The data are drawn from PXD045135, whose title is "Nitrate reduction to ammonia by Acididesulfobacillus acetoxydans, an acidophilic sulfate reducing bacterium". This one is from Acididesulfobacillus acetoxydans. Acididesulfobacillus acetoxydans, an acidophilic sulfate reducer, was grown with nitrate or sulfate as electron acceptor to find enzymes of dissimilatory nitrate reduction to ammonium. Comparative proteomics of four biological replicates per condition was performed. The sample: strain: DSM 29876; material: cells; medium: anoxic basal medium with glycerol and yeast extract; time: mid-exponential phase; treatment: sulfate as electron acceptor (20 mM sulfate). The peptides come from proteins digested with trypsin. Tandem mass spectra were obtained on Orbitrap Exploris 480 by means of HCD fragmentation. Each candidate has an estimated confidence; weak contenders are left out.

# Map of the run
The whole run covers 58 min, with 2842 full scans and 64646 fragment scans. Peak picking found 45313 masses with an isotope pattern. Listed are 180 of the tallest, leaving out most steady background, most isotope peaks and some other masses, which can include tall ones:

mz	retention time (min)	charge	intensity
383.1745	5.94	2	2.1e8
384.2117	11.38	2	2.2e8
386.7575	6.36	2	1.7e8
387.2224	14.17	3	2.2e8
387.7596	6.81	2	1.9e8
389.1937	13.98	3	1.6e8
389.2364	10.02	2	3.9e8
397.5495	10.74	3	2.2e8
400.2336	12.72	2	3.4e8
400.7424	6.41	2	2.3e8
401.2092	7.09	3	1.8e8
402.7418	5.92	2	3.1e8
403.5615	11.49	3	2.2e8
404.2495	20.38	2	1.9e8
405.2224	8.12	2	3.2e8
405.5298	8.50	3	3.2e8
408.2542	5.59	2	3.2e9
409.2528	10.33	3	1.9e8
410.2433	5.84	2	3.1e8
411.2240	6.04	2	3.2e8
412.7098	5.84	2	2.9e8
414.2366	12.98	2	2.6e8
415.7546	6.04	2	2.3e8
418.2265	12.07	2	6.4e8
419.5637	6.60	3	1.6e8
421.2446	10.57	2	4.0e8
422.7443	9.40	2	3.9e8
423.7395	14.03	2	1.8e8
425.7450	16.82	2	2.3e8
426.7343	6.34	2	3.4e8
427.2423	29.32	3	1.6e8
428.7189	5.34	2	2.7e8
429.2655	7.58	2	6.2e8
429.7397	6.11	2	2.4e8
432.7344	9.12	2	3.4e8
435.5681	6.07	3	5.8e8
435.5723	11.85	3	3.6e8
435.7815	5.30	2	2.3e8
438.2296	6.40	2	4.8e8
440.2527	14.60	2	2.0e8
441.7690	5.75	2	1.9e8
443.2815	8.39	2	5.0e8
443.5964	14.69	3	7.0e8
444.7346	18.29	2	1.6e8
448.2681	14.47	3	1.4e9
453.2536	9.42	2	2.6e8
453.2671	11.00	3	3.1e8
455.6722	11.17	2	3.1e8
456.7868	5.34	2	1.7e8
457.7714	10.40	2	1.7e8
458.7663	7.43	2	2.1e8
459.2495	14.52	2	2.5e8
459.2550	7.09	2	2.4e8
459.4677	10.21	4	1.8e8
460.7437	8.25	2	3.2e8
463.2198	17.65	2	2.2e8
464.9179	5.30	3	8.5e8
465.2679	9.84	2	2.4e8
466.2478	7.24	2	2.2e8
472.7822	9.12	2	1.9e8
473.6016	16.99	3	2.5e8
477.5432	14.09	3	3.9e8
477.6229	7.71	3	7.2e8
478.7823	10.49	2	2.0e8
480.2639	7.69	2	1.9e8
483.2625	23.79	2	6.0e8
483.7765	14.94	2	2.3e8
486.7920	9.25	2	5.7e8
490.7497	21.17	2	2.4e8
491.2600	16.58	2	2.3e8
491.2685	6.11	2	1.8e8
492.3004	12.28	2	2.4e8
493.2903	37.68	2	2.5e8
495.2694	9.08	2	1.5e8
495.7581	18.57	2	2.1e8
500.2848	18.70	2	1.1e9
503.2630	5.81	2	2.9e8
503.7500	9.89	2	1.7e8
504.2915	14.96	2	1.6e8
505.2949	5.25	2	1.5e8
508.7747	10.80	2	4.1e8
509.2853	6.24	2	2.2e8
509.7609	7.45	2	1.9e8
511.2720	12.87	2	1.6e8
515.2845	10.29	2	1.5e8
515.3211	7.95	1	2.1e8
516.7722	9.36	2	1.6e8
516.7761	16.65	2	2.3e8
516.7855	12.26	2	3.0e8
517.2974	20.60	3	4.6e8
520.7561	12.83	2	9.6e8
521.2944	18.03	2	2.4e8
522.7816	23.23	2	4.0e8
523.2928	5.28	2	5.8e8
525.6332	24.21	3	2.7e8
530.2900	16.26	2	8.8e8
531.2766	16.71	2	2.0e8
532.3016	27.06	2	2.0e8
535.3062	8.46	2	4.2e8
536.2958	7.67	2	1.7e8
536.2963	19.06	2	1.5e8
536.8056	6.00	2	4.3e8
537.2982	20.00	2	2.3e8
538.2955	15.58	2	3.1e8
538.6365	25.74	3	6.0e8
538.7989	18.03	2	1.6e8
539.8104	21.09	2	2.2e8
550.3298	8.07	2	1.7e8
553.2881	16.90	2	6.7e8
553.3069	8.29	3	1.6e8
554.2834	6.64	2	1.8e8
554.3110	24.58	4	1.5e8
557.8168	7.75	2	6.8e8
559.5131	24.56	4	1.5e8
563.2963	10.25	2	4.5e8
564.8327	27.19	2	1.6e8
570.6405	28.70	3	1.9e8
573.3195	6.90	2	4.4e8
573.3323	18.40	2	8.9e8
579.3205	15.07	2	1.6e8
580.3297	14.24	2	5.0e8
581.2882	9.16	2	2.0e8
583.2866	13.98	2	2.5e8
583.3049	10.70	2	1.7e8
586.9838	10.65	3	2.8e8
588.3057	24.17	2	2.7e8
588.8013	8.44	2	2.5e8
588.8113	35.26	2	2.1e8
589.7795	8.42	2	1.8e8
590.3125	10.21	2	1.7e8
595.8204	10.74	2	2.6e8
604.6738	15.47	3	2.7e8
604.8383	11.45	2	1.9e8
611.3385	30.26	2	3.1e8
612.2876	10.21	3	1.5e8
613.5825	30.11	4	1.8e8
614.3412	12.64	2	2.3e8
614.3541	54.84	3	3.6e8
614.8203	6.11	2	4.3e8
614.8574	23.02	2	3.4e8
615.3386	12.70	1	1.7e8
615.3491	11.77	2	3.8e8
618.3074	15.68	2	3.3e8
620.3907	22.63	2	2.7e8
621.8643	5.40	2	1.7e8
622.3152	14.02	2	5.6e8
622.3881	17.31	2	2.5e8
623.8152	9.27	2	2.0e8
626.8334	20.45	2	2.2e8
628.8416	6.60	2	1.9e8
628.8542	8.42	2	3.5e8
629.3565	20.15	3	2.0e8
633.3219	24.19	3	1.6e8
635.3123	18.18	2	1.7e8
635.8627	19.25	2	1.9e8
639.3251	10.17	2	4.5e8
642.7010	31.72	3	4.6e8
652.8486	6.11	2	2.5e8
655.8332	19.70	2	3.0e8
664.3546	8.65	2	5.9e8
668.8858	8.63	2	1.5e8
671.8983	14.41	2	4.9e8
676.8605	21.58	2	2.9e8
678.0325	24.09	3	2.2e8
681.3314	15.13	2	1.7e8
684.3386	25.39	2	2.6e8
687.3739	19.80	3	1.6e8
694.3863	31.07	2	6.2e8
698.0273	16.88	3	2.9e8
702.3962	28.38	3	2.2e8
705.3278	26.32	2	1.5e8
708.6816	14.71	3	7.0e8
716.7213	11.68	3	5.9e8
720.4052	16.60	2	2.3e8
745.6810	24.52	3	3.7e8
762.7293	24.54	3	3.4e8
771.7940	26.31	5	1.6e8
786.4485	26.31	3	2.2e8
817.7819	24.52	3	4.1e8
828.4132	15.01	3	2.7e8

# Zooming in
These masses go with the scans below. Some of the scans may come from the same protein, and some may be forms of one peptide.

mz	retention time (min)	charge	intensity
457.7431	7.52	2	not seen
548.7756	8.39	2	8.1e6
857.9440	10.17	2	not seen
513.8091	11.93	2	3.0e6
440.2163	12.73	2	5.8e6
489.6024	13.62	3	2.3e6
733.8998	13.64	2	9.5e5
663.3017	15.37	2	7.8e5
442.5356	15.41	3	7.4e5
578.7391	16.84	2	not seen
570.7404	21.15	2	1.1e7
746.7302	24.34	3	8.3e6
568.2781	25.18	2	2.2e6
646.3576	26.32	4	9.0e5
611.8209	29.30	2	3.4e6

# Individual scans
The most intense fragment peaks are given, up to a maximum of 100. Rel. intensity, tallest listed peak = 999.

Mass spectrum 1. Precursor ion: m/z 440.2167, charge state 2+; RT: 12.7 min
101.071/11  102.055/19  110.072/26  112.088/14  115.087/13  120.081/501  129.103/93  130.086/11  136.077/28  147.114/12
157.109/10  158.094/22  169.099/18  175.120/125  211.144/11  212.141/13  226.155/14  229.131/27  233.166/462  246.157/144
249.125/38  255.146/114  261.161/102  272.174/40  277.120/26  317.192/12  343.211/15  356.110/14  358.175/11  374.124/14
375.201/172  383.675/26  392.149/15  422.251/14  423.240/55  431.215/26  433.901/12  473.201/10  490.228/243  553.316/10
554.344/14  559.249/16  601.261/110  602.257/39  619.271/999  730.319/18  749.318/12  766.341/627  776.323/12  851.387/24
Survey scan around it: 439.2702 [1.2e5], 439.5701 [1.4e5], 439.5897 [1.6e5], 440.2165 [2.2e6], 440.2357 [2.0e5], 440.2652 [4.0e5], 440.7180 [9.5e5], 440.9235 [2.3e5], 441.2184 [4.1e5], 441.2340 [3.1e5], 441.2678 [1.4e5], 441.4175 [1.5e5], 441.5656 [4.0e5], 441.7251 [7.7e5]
Marked peaks:
102.055: imm. E
112.088: imm. R-NH3
120.081: imm. F
157.109: y1-H2O
158.094: y1-NH3
175.120: y1
229.131: y2-NH3
233.166: a2
246.157: y2
249.125: FE-CO internal
261.161: b2
277.120: FE internal
356.110: EDE-H2O internal
358.175: y3-NH3
374.124: EDE internal
375.201: y3
383.675: y6 2+
392.149: FED internal
431.215: precursor-H2O 2+
473.201: y4-NH3
490.228: y4
601.261: y5-H2O
619.271: y5
749.318: y6-NH3
766.341: y6
Top hit: LFEDEAR (near certain, 99%)

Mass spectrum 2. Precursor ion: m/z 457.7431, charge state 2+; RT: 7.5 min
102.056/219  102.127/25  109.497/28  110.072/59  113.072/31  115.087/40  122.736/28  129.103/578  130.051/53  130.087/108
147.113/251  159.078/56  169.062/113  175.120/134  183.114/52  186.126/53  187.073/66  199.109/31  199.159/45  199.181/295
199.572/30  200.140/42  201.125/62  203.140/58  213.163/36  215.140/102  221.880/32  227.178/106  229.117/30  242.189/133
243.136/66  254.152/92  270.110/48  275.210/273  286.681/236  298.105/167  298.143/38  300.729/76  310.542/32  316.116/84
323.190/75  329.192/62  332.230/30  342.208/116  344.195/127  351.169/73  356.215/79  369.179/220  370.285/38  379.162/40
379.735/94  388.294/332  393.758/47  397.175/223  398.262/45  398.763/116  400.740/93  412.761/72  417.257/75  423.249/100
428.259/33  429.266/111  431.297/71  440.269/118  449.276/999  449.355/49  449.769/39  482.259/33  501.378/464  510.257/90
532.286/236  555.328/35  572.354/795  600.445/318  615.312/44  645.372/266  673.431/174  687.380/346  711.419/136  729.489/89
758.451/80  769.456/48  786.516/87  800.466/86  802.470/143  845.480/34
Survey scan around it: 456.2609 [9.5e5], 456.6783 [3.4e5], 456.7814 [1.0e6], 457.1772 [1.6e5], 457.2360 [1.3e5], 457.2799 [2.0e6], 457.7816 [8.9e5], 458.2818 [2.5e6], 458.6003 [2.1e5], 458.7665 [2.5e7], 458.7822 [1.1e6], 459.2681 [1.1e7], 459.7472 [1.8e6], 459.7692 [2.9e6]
Marked peaks: no assignments
Top hit: no confident match

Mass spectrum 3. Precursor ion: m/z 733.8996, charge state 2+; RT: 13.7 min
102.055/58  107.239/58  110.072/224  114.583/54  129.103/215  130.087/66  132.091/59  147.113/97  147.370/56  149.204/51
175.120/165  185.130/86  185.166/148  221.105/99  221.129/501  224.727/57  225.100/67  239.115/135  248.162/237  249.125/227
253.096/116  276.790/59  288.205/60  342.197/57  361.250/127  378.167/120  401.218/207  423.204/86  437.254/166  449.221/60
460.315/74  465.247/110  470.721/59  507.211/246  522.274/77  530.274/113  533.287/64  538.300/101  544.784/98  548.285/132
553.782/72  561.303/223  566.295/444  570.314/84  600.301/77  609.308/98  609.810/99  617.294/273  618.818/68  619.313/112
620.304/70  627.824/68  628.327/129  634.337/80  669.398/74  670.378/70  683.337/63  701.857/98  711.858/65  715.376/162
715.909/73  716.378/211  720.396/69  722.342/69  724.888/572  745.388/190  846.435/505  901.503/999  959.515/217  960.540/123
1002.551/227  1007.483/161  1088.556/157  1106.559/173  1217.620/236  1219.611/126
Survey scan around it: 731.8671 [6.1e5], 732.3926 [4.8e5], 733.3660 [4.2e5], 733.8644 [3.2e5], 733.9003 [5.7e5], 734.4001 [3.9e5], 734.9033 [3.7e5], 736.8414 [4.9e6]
Marked peaks:
102.055: imm. E
110.072: imm. H
129.103: y1-H2O
130.087: y1-NH3
147.113: y1
185.166: a2
221.105: HT-H2O internal
225.100: DH-CO internal
239.115: HT internal
248.162: y2
253.096: DH internal
361.250: y3
437.254: a4
460.315: y4
465.247: b4
538.300: a5
548.285: b5-H2O
553.782: b11 2+
561.303: y11-H2O 2+
566.295: b5
570.314: y11 2+
618.818: y12-H2O 2+
619.313: y12-NH3 2+
627.824: y12 2+
724.888: precursor-H2O 2+
901.503: y9
1002.551: y10
1007.483: b10
1106.559: b11
Top hit: VLDHTPGSAEVLTK (near certain, 99%)

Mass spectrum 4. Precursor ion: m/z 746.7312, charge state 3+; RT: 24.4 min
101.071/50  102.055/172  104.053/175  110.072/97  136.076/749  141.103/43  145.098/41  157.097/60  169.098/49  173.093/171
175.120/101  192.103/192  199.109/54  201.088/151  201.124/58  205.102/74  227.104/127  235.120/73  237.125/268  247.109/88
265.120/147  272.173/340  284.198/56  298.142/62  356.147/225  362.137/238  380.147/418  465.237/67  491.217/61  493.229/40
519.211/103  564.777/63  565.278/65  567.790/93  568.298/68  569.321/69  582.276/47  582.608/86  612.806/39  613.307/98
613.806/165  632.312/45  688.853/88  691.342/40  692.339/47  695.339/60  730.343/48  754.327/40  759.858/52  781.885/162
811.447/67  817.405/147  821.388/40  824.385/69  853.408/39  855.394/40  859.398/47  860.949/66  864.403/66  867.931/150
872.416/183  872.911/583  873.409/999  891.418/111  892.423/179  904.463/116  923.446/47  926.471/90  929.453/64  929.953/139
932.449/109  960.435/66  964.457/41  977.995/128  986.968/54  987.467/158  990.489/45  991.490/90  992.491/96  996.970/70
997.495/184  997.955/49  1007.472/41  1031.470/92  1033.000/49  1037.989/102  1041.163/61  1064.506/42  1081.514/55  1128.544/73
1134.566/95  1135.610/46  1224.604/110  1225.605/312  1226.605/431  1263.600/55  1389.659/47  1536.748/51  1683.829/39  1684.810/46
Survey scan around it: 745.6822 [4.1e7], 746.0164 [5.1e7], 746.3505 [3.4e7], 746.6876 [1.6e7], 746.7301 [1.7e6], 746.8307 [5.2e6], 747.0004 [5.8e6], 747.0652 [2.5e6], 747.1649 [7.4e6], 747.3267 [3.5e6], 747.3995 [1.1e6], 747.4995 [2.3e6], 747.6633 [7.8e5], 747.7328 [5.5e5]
Marked peaks:
101.071: imm. Q
102.055: imm. E
175.120: y1
272.173: y2
284.198: b3
860.949: y17 2+
904.463: y18 2+
977.995: y19 2+
Top hit: GLIFSGGPASVRQEGAPQVDPR (very likely, 90%)
Further peaks fit a co-eluting peptide: YTDLPEEYPHVAEFHTMR, charge 3, m/z 745.68; its peaks: b2 265.120, b3 380.147, b4 493.229, y5 691.342, y7 891.418, y8 990.489, y10 1224.604

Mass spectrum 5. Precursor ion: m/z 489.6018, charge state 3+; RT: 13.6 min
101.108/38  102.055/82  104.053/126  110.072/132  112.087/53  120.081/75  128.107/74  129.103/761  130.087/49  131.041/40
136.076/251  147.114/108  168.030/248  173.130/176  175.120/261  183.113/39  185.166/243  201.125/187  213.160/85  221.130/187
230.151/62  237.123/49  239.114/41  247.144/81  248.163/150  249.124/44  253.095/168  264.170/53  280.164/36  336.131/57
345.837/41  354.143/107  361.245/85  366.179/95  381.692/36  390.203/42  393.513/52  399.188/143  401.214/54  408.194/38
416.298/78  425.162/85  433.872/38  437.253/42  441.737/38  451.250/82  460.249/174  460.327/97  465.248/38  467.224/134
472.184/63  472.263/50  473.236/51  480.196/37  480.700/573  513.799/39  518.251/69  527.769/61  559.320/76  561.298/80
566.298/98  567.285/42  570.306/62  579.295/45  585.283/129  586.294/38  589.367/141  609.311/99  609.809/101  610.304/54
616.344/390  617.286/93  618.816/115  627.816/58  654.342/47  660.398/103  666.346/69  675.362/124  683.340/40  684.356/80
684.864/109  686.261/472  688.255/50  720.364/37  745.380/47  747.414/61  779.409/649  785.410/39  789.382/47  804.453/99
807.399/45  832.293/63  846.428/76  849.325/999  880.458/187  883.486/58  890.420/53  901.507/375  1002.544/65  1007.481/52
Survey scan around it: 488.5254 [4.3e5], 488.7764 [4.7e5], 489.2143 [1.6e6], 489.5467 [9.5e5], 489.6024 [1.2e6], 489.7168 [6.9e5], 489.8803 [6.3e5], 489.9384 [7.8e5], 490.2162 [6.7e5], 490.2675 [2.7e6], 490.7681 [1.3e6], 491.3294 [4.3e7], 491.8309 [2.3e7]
The same neutral mass as scan 3, at another charge and at about the same time. The peaks in common include that scan's b10, y1, y2, y3, y9, y10, y11 2+ and y12 2+.
Marked peaks:
101.108: imm. K
102.055: imm. E
110.072: imm. H
129.103: y1-H2O
130.087: y1-NH3
147.114: y1
185.166: a2
213.160: b2
230.151: y2-H2O
248.163: y2
336.131: DHT-H2O internal
354.143: DHT internal
361.245: y3
366.179: LDH internal
437.253: a4
451.250: y9 2+
465.248: b4
467.224: LDHT internal
561.298: y11-H2O 2+
566.298: b5
570.306: y11 2+
589.367: y5
618.816: y12-H2O 2+
627.816: y12 2+
660.398: y6
675.362: y13-H2O 2+
684.356: y13 2+
720.364: b7
747.414: y7
779.409: a8
789.382: b8-H2O
804.453: y8
807.399: b8
883.486: y9-H2O
901.507: y9
1002.544: y10
1007.481: b10
Top hit: VLDHTPGSAEVLTK (near certain, 99%)

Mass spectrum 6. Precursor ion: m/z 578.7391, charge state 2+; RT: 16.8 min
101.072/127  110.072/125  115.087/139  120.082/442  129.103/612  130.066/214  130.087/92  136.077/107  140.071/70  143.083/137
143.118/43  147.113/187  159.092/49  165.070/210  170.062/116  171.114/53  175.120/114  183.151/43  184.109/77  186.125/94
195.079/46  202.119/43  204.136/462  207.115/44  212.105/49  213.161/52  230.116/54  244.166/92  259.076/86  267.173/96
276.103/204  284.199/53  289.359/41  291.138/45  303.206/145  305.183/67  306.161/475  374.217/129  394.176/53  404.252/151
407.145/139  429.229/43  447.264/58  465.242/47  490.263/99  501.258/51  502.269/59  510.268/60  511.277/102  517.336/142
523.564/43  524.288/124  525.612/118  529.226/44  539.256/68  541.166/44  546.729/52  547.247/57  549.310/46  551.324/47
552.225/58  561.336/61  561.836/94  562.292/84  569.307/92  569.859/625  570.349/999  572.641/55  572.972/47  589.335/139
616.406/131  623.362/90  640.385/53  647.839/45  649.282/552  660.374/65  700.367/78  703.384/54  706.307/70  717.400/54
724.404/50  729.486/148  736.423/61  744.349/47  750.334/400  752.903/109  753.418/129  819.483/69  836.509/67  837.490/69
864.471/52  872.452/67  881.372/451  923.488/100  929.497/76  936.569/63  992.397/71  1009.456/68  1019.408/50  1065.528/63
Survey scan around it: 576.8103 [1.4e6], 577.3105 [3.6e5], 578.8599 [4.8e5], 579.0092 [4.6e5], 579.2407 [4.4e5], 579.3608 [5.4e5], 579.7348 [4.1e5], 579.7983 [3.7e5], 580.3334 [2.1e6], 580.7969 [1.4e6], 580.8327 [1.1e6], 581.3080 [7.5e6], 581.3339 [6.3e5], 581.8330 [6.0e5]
Marked peaks:
101.072: imm. Q
175.120: y1
212.105: b2-CH4SO
259.076: b2-NH3
276.103: b2
306.161: y2
407.145: b3
552.225: y4
649.282: y5
750.334: y6
881.372: y7
992.397: y8-NH3
Top hit: M[+15.9949]QMTPMDMR (near certain, 99%)
Further peaks fit a co-eluting peptide: QGNKLVLTVGK, charge 2, m/z 578.86; its peaks: y1 147.113, y2 204.136, y3 303.206, y4 404.252, y5 517.336, y6 616.406, b6 640.385, y7 729.486

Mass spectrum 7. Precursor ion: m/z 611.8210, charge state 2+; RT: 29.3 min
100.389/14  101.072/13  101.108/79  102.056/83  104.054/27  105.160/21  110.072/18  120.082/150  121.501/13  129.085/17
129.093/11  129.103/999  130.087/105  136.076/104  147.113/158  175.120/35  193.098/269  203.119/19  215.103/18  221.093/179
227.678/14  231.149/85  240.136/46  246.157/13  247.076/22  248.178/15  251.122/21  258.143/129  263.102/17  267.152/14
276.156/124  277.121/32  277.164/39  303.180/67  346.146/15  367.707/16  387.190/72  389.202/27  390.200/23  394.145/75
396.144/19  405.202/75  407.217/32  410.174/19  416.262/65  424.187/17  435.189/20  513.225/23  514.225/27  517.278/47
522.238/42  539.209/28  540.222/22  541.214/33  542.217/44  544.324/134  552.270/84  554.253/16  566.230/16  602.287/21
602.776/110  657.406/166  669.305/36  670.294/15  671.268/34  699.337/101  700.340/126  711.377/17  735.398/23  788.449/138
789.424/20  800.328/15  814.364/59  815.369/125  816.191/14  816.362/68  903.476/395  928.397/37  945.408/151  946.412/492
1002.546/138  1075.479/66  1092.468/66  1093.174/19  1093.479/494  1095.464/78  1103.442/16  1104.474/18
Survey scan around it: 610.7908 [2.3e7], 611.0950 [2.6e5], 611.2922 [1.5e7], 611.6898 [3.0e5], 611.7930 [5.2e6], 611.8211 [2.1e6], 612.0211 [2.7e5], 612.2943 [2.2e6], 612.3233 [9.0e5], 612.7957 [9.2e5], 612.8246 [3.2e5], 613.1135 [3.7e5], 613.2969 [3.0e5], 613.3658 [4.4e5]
Marked peaks:
101.072: imm. Q
104.054: imm. M
136.076: imm. Y
175.120: y1
193.098: a2
221.093: b2
246.157: y2
303.180: y3
346.146: VDM internal
416.262: y4
435.189: b4
544.324: y5
566.230: b5
657.406: y6
788.449: y7
903.476: y8
1002.546: y9
Top hit: GYVDMLQIGAR (near certain, 99%)
Further peaks fit a co-eluting peptide: KFMDFFEEK, charge 2, m/z 610.79; its peaks: y1 147.113, y2 276.156, y3 405.202, b3 407.217, b4 522.238, y4 552.270, b5 669.305, y5 699.337, y6 814.364, y7 945.408

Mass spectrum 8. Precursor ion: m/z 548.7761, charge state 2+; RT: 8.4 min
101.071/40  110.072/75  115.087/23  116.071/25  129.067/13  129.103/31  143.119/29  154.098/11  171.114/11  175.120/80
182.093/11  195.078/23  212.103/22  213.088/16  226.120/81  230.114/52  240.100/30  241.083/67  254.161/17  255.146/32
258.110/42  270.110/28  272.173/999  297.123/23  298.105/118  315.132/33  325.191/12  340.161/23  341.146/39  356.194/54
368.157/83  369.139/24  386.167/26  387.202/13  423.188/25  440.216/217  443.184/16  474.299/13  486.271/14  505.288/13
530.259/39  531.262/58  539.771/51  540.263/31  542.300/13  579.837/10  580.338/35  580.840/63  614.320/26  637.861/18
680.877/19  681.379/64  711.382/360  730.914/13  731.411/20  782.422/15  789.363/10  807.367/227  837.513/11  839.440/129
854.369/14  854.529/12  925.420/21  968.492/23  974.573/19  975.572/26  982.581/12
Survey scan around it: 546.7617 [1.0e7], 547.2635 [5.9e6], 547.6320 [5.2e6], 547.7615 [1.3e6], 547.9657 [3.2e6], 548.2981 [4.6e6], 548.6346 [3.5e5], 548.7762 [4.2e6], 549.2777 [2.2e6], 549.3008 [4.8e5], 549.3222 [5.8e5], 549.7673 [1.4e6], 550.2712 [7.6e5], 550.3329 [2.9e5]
Marked peaks:
101.071: a1
129.067: GA internal
175.120: y1
213.088: DP internal
226.120: PQ internal
230.114: a2
240.100: b2-H2O
241.083: b2-NH3
254.161: y2-H2O
255.146: y2-NH3
258.110: b2
272.173: y2
297.123: b3-H2O
298.105: b3-NH3
315.132: b3
325.191: PQV internal
356.194: y6 2+
368.157: b4-H2O
369.139: b4-NH3
386.167: b4
387.202: y3
440.216: PQVD internal
486.271: y4
539.771: precursor-H2O 2+
540.263: precursor-NH3 2+
711.382: y6
782.422: y7
807.367: b8-H2O
839.440: y8
968.492: y9
Top hit: QEGAPQVDPR (near certain, 99%)

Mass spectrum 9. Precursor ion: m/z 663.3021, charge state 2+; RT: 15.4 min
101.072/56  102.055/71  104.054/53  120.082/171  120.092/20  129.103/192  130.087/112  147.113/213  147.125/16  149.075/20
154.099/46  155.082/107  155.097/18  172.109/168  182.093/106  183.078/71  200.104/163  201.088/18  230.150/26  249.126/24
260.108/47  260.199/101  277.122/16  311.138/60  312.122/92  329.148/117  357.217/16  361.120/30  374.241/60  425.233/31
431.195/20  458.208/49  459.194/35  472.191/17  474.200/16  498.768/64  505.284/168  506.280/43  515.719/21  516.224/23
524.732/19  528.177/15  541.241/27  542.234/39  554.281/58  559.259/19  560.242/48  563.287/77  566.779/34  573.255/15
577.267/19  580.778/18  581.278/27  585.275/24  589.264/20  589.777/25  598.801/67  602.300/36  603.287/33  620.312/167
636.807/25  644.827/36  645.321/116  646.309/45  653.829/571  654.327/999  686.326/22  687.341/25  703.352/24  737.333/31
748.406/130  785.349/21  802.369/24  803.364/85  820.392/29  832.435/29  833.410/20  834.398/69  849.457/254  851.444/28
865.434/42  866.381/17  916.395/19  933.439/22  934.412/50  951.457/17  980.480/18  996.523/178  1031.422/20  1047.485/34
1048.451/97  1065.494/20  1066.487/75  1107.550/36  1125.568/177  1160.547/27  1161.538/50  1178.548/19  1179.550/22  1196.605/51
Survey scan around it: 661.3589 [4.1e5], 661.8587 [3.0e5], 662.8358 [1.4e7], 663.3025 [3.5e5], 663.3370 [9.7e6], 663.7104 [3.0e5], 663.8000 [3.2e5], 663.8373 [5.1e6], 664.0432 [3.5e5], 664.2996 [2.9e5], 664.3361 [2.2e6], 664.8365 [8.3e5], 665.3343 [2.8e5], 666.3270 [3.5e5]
Marked peaks:
101.072: imm. Q
104.054: imm. M
129.103: y1-H2O
130.087: y1-NH3
147.113: y1
260.108: b2
589.264: y10-NH3 2+
834.398: y7
1066.487: y9
Top hit: MQMTPMDMRGK (very likely, 85%)
Further peaks fit a co-eluting peptide: QAEFTKDMNLK, charge 2, m/z 662.84; its peaks: b2 200.104, y2 260.199, b3 329.148, y3 374.241, y4 505.284, b5 577.267, y5 620.312, y6 748.406, b7 820.392, y7 849.457, y8 996.523, y9 1125.568, b10 1178.548, y10 1196.605

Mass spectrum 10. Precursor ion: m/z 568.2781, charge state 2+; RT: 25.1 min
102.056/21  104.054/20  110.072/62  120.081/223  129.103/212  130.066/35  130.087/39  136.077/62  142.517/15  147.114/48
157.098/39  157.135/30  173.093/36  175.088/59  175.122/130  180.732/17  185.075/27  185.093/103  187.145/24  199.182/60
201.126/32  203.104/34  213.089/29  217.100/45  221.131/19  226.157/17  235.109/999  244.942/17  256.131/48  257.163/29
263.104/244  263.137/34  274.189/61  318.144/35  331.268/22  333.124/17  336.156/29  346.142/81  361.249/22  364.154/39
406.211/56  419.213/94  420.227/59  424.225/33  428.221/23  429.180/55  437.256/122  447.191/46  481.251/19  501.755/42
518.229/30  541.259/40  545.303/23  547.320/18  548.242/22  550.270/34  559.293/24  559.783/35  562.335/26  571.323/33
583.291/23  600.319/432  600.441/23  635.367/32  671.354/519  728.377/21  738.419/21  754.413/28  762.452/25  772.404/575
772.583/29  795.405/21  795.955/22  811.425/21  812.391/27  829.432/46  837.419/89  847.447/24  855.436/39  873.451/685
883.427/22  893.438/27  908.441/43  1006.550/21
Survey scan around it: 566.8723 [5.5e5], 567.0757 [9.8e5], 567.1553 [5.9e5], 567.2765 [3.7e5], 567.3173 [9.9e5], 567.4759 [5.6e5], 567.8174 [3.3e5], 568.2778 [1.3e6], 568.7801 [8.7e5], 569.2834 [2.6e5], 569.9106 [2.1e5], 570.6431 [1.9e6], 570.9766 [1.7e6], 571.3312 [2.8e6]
Marked peaks:
120.081: imm. F
136.077: imm. Y
173.093: TA internal
175.122: y1
185.093: TT-H2O internal
203.104: TT internal
235.109: a2
257.163: y2-NH3
263.104: b2
274.189: y2
336.156: a3
346.142: b3-H2O
364.154: b3
420.227: y3-NH3
428.221: y7-H2O 2+
437.256: y3
447.191: b4-H2O
501.755: y8-H2O 2+
518.229: b5-H2O
583.291: y4-NH3
600.319: y4
671.354: y5
772.404: y6
855.436: y7-H2O
873.451: y7
Top hit: DFTTAYYVR (near certain, 99%)

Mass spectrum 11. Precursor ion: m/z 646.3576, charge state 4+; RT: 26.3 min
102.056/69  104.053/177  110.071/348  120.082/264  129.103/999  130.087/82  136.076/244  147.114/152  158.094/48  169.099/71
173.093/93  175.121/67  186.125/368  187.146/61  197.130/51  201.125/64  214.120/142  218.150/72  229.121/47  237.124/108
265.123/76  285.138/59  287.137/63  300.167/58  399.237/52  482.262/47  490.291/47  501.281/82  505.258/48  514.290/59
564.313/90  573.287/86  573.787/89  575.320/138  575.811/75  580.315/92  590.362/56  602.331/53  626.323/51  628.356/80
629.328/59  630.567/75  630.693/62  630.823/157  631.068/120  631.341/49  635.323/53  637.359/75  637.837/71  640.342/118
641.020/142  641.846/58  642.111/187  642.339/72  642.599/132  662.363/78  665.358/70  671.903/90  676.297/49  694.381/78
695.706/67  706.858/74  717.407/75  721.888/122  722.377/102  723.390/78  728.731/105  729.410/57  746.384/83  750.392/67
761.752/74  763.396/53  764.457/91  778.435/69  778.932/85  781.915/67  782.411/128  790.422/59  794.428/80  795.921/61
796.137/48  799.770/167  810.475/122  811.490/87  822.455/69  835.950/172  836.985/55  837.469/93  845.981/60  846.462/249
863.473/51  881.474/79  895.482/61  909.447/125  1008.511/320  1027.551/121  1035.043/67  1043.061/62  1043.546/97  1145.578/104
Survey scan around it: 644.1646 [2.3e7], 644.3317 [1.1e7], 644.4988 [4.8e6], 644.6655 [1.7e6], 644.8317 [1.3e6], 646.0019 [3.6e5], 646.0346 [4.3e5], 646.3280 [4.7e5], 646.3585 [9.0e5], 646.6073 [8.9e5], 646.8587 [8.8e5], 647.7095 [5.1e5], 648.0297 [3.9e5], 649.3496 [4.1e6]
Marked peaks:
102.056: imm. E
110.071: imm. H
120.082: imm. F
129.103: y1-H2O
130.087: y1-NH3
147.114: y1
169.099: b2-NH3
186.125: b2
201.125: y2-NH3
218.150: y2
287.137: TAN internal
300.167: b3
399.237: b4
514.290: b10 2+
573.287: y10 2+
573.787: y10 2+ isotope
580.315: y5
641.846: precursor-H2O 4+
642.111: precursor-NH3 4+
665.358: y12 2+
695.706: y19 3+
717.407: b20 3+
721.888: y13 2+
728.731: y20 3+
761.752: y21 3+
778.435: y14 2+
778.932: y14 2+ isotope
799.770: y22 3+
822.455: y7
835.950: y15 2+
1008.511: y9
1027.551: b10
1043.061: y19 2+
1145.578: y10
Top hit: GKNVVTANKDLLALHGEELFNTAK (near certain, 99%)

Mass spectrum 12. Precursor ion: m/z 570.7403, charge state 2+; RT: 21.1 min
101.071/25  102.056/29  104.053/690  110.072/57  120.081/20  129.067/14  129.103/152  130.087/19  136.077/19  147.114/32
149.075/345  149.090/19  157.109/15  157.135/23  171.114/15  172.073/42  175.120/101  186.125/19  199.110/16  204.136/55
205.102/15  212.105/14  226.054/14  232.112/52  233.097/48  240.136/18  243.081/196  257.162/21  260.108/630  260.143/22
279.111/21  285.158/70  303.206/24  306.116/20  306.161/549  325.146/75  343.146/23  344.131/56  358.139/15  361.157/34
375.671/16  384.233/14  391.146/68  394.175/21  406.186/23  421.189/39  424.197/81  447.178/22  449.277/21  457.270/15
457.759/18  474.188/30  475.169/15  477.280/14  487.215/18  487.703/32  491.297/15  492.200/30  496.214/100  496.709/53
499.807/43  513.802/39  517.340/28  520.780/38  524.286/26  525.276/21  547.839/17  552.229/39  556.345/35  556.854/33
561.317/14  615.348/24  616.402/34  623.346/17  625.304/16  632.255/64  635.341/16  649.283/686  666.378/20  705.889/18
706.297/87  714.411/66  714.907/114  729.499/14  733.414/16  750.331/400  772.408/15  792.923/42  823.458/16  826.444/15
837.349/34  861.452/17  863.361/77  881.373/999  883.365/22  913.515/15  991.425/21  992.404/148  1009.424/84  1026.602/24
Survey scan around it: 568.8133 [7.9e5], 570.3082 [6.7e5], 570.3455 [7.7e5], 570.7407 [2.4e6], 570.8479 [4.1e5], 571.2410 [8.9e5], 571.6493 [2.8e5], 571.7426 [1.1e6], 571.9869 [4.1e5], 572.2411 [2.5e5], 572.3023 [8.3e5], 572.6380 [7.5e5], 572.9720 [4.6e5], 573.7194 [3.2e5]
Against scan 6, this peptide measures about 16.00 Da lighter. Shared peaks include that scan's y1, y2, y4, y5, y6 and y7. Shifted by that mass: that scan's b2 to 260.108, b3 to 391.146.
Marked peaks:
101.071: imm. Q
104.053: imm. M
157.109: y1-H2O
171.114: TP-CO internal
175.120: y1
199.110: TP internal
205.102: MT-CO internal
232.112: a2
233.097: MT internal
243.081: b2-NH3
260.108: b2
306.161: y2
325.146: y5 2+
343.146: QMT-H2O internal
344.131: PMD internal
361.157: QMT internal
375.671: y6 2+
391.146: b3
421.189: y3
474.188: b4-H2O
475.169: b4-NH3
492.200: b4
496.214: y8-H2O 2+
496.709: y8-NH3 2+
552.229: y4
632.255: y5-NH3
649.283: y5
750.331: y6
863.361: y7-H2O
881.373: y7
991.425: y8-H2O
992.404: y8-NH3
1009.424: y8
Top hit: MQMTPMDMR (near certain, 99%)

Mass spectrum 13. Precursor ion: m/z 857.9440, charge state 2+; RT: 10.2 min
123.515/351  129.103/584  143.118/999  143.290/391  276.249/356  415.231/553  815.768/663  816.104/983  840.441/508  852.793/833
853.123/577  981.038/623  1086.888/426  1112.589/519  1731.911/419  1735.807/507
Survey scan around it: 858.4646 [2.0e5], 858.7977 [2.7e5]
Marked peaks:
143.118: a2
840.441: b8
1112.589: y8-H2O
Top hit: LGGEEVRVWRNDER (long shot, 30%)

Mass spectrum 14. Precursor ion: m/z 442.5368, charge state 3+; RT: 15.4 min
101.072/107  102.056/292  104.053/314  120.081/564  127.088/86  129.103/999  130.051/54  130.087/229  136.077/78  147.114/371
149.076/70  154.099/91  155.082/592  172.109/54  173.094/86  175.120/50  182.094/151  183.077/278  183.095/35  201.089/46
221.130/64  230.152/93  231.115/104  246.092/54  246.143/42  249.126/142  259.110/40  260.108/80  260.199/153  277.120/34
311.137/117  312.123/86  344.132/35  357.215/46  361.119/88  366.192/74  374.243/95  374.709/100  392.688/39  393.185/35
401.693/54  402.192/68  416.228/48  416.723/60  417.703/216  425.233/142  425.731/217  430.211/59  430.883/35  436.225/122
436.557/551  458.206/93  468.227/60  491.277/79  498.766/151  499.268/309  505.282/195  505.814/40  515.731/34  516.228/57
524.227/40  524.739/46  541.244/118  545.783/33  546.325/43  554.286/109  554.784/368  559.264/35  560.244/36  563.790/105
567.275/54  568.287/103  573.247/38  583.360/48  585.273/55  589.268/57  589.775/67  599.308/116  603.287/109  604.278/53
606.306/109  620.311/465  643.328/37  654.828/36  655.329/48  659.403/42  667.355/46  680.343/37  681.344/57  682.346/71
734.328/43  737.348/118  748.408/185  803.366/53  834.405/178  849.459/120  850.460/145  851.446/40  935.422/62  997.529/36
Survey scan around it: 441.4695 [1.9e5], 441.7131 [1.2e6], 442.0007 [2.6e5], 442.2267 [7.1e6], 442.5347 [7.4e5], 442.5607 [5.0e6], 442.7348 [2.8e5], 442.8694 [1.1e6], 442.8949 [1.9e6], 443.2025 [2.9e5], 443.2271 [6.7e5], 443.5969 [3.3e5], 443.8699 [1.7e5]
Same neutral mass as scan 9, at another charge and at about the same time. Recurring here: scan 9's b2, y1 and y7.
Marked peaks:
101.072: imm. Q
104.053: imm. M
129.103: y1-H2O
130.087: y1-NH3
147.114: y1
172.109: y3-NH3 2+
246.143: y4 2+
260.108: b2
417.703: y7 2+
468.227: y8 2+
491.277: y4
524.739: y9-H2O 2+
606.306: y5
737.348: y6
834.405: y7
Top hit: MQMTPMDMRGK (near certain, 99%)
Further peaks fit a co-eluting peptide: QAEFTKDMNLK, charge 3, m/z 442.23; its peaks: y2 260.199, y3 374.243, y4 505.282, y5 620.311, y6 748.408, y7 849.459

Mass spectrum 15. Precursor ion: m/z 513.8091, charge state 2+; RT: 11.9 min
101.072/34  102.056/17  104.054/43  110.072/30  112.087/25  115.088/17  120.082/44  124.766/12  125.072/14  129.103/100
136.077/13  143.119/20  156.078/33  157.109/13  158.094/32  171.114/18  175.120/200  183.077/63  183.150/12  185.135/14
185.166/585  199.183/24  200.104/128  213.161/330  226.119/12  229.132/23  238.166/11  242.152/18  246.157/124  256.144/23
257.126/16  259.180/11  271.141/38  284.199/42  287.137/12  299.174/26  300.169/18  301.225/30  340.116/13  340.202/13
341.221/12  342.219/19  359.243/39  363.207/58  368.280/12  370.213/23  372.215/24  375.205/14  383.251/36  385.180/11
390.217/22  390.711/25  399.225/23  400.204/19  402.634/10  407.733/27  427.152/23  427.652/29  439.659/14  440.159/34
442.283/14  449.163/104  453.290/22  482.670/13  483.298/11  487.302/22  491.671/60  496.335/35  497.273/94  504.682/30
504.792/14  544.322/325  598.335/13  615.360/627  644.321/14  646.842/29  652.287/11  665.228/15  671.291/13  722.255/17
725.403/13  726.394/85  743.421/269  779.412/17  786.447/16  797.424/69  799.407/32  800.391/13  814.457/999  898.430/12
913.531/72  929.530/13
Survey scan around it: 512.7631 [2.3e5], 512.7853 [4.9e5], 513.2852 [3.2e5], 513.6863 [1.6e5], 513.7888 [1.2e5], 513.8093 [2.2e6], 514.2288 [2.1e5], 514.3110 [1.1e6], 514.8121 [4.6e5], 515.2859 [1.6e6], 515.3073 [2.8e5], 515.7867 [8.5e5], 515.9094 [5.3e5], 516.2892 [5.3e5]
Marked peaks:
101.072: imm. Q
112.087: imm. R-NH3
143.119: VA-CO internal
157.109: y1-H2O
158.094: y1-NH3
171.114: VA internal
175.120: y1
185.166: a2
200.104: AQ internal
213.161: b2
229.132: y2-NH3
242.152: QL internal
246.157: y2
257.126: QAG internal
271.141: AQA internal
284.199: b3
299.174: VAQ internal
342.219: y3-NH3
359.243: y3
370.213: VAQA internal
372.215: y7 2+
399.225: y8-NH3 2+
407.733: y8 2+
483.298: b5
487.302: y4
544.322: y5
598.335: y6-NH3
615.360: y6
726.394: y7-NH3
743.421: y7
797.424: y8-NH3
814.457: y8
913.531: y9
Top hit: LVAQAGQLAR (near certain, 99%)

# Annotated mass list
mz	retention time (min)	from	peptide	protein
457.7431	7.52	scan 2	unknown	-
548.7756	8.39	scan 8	QEGAPQVDPR	guaA
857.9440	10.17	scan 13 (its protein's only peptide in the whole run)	LGGEEVRVWRNDER (only a guess)	Anthranilate synthase (A0A8S0Y3G5), if the peptide is right (rests on one peptide)
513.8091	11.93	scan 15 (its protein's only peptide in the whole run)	LVAQAGQLAR	tRNA 2-selenouridine synthase (A0A8S0XCI9) (rests on one peptide)
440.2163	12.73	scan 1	LFEDEAR	guaA
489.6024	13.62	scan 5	VLDHTPGSAEVLTK	L-lactate oxidase (A0A8S0VVK2)
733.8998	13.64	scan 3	VLDHTPGSAEVLTK	L-lactate oxidase (A0A8S0VVK2)
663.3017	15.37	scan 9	MQMTPMDMRGK	DivIVA family (A0A8S0X6X7)
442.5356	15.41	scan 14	MQMTPMDMRGK	DivIVA family (A0A8S0X6X7)
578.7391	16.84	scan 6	M[+15.9949]QMTPMDMR	DivIVA family (A0A8S0X6X7)
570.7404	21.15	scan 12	MQMTPMDMR	DivIVA family (A0A8S0X6X7)
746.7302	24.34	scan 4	GLIFSGGPASVRQEGAPQVDPR	guaA
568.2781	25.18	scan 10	DFTTAYYVR	Homoserine dehydrogenase (A0A8S0WYT0)
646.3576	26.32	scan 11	GKNVVTANKDLLALHGEELFNTAK	Homoserine dehydrogenase (A0A8S0WYT0)
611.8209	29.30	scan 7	GYVDMLQIGAR	3-deoxy-8-phosphooctulonate synthase/3-deoxy-7-phosphoheptulonate synthase (A0A8S0X1Z1)

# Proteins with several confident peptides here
- Scans 1, 4 and 8: 3 peptides of GMP synthase [glutamine-hydrolyzing] (guaA, A0A8S0VWK5). These scans cover residues 52-73 and 309-315 of its 513 residues.
- Scans 6, 9, 12 and 14: 2 peptides of DivIVA family (DEACI_0171, A0A8S0X6X7). These scans cover residues 1-11 of its 153 residues.
- Scans 10 and 11: 2 peptides of Homoserine dehydrogenase (DEACI_0775, A0A8S0WYT0). These scans cover residues 96-119 and 344-352 of its 429 residues.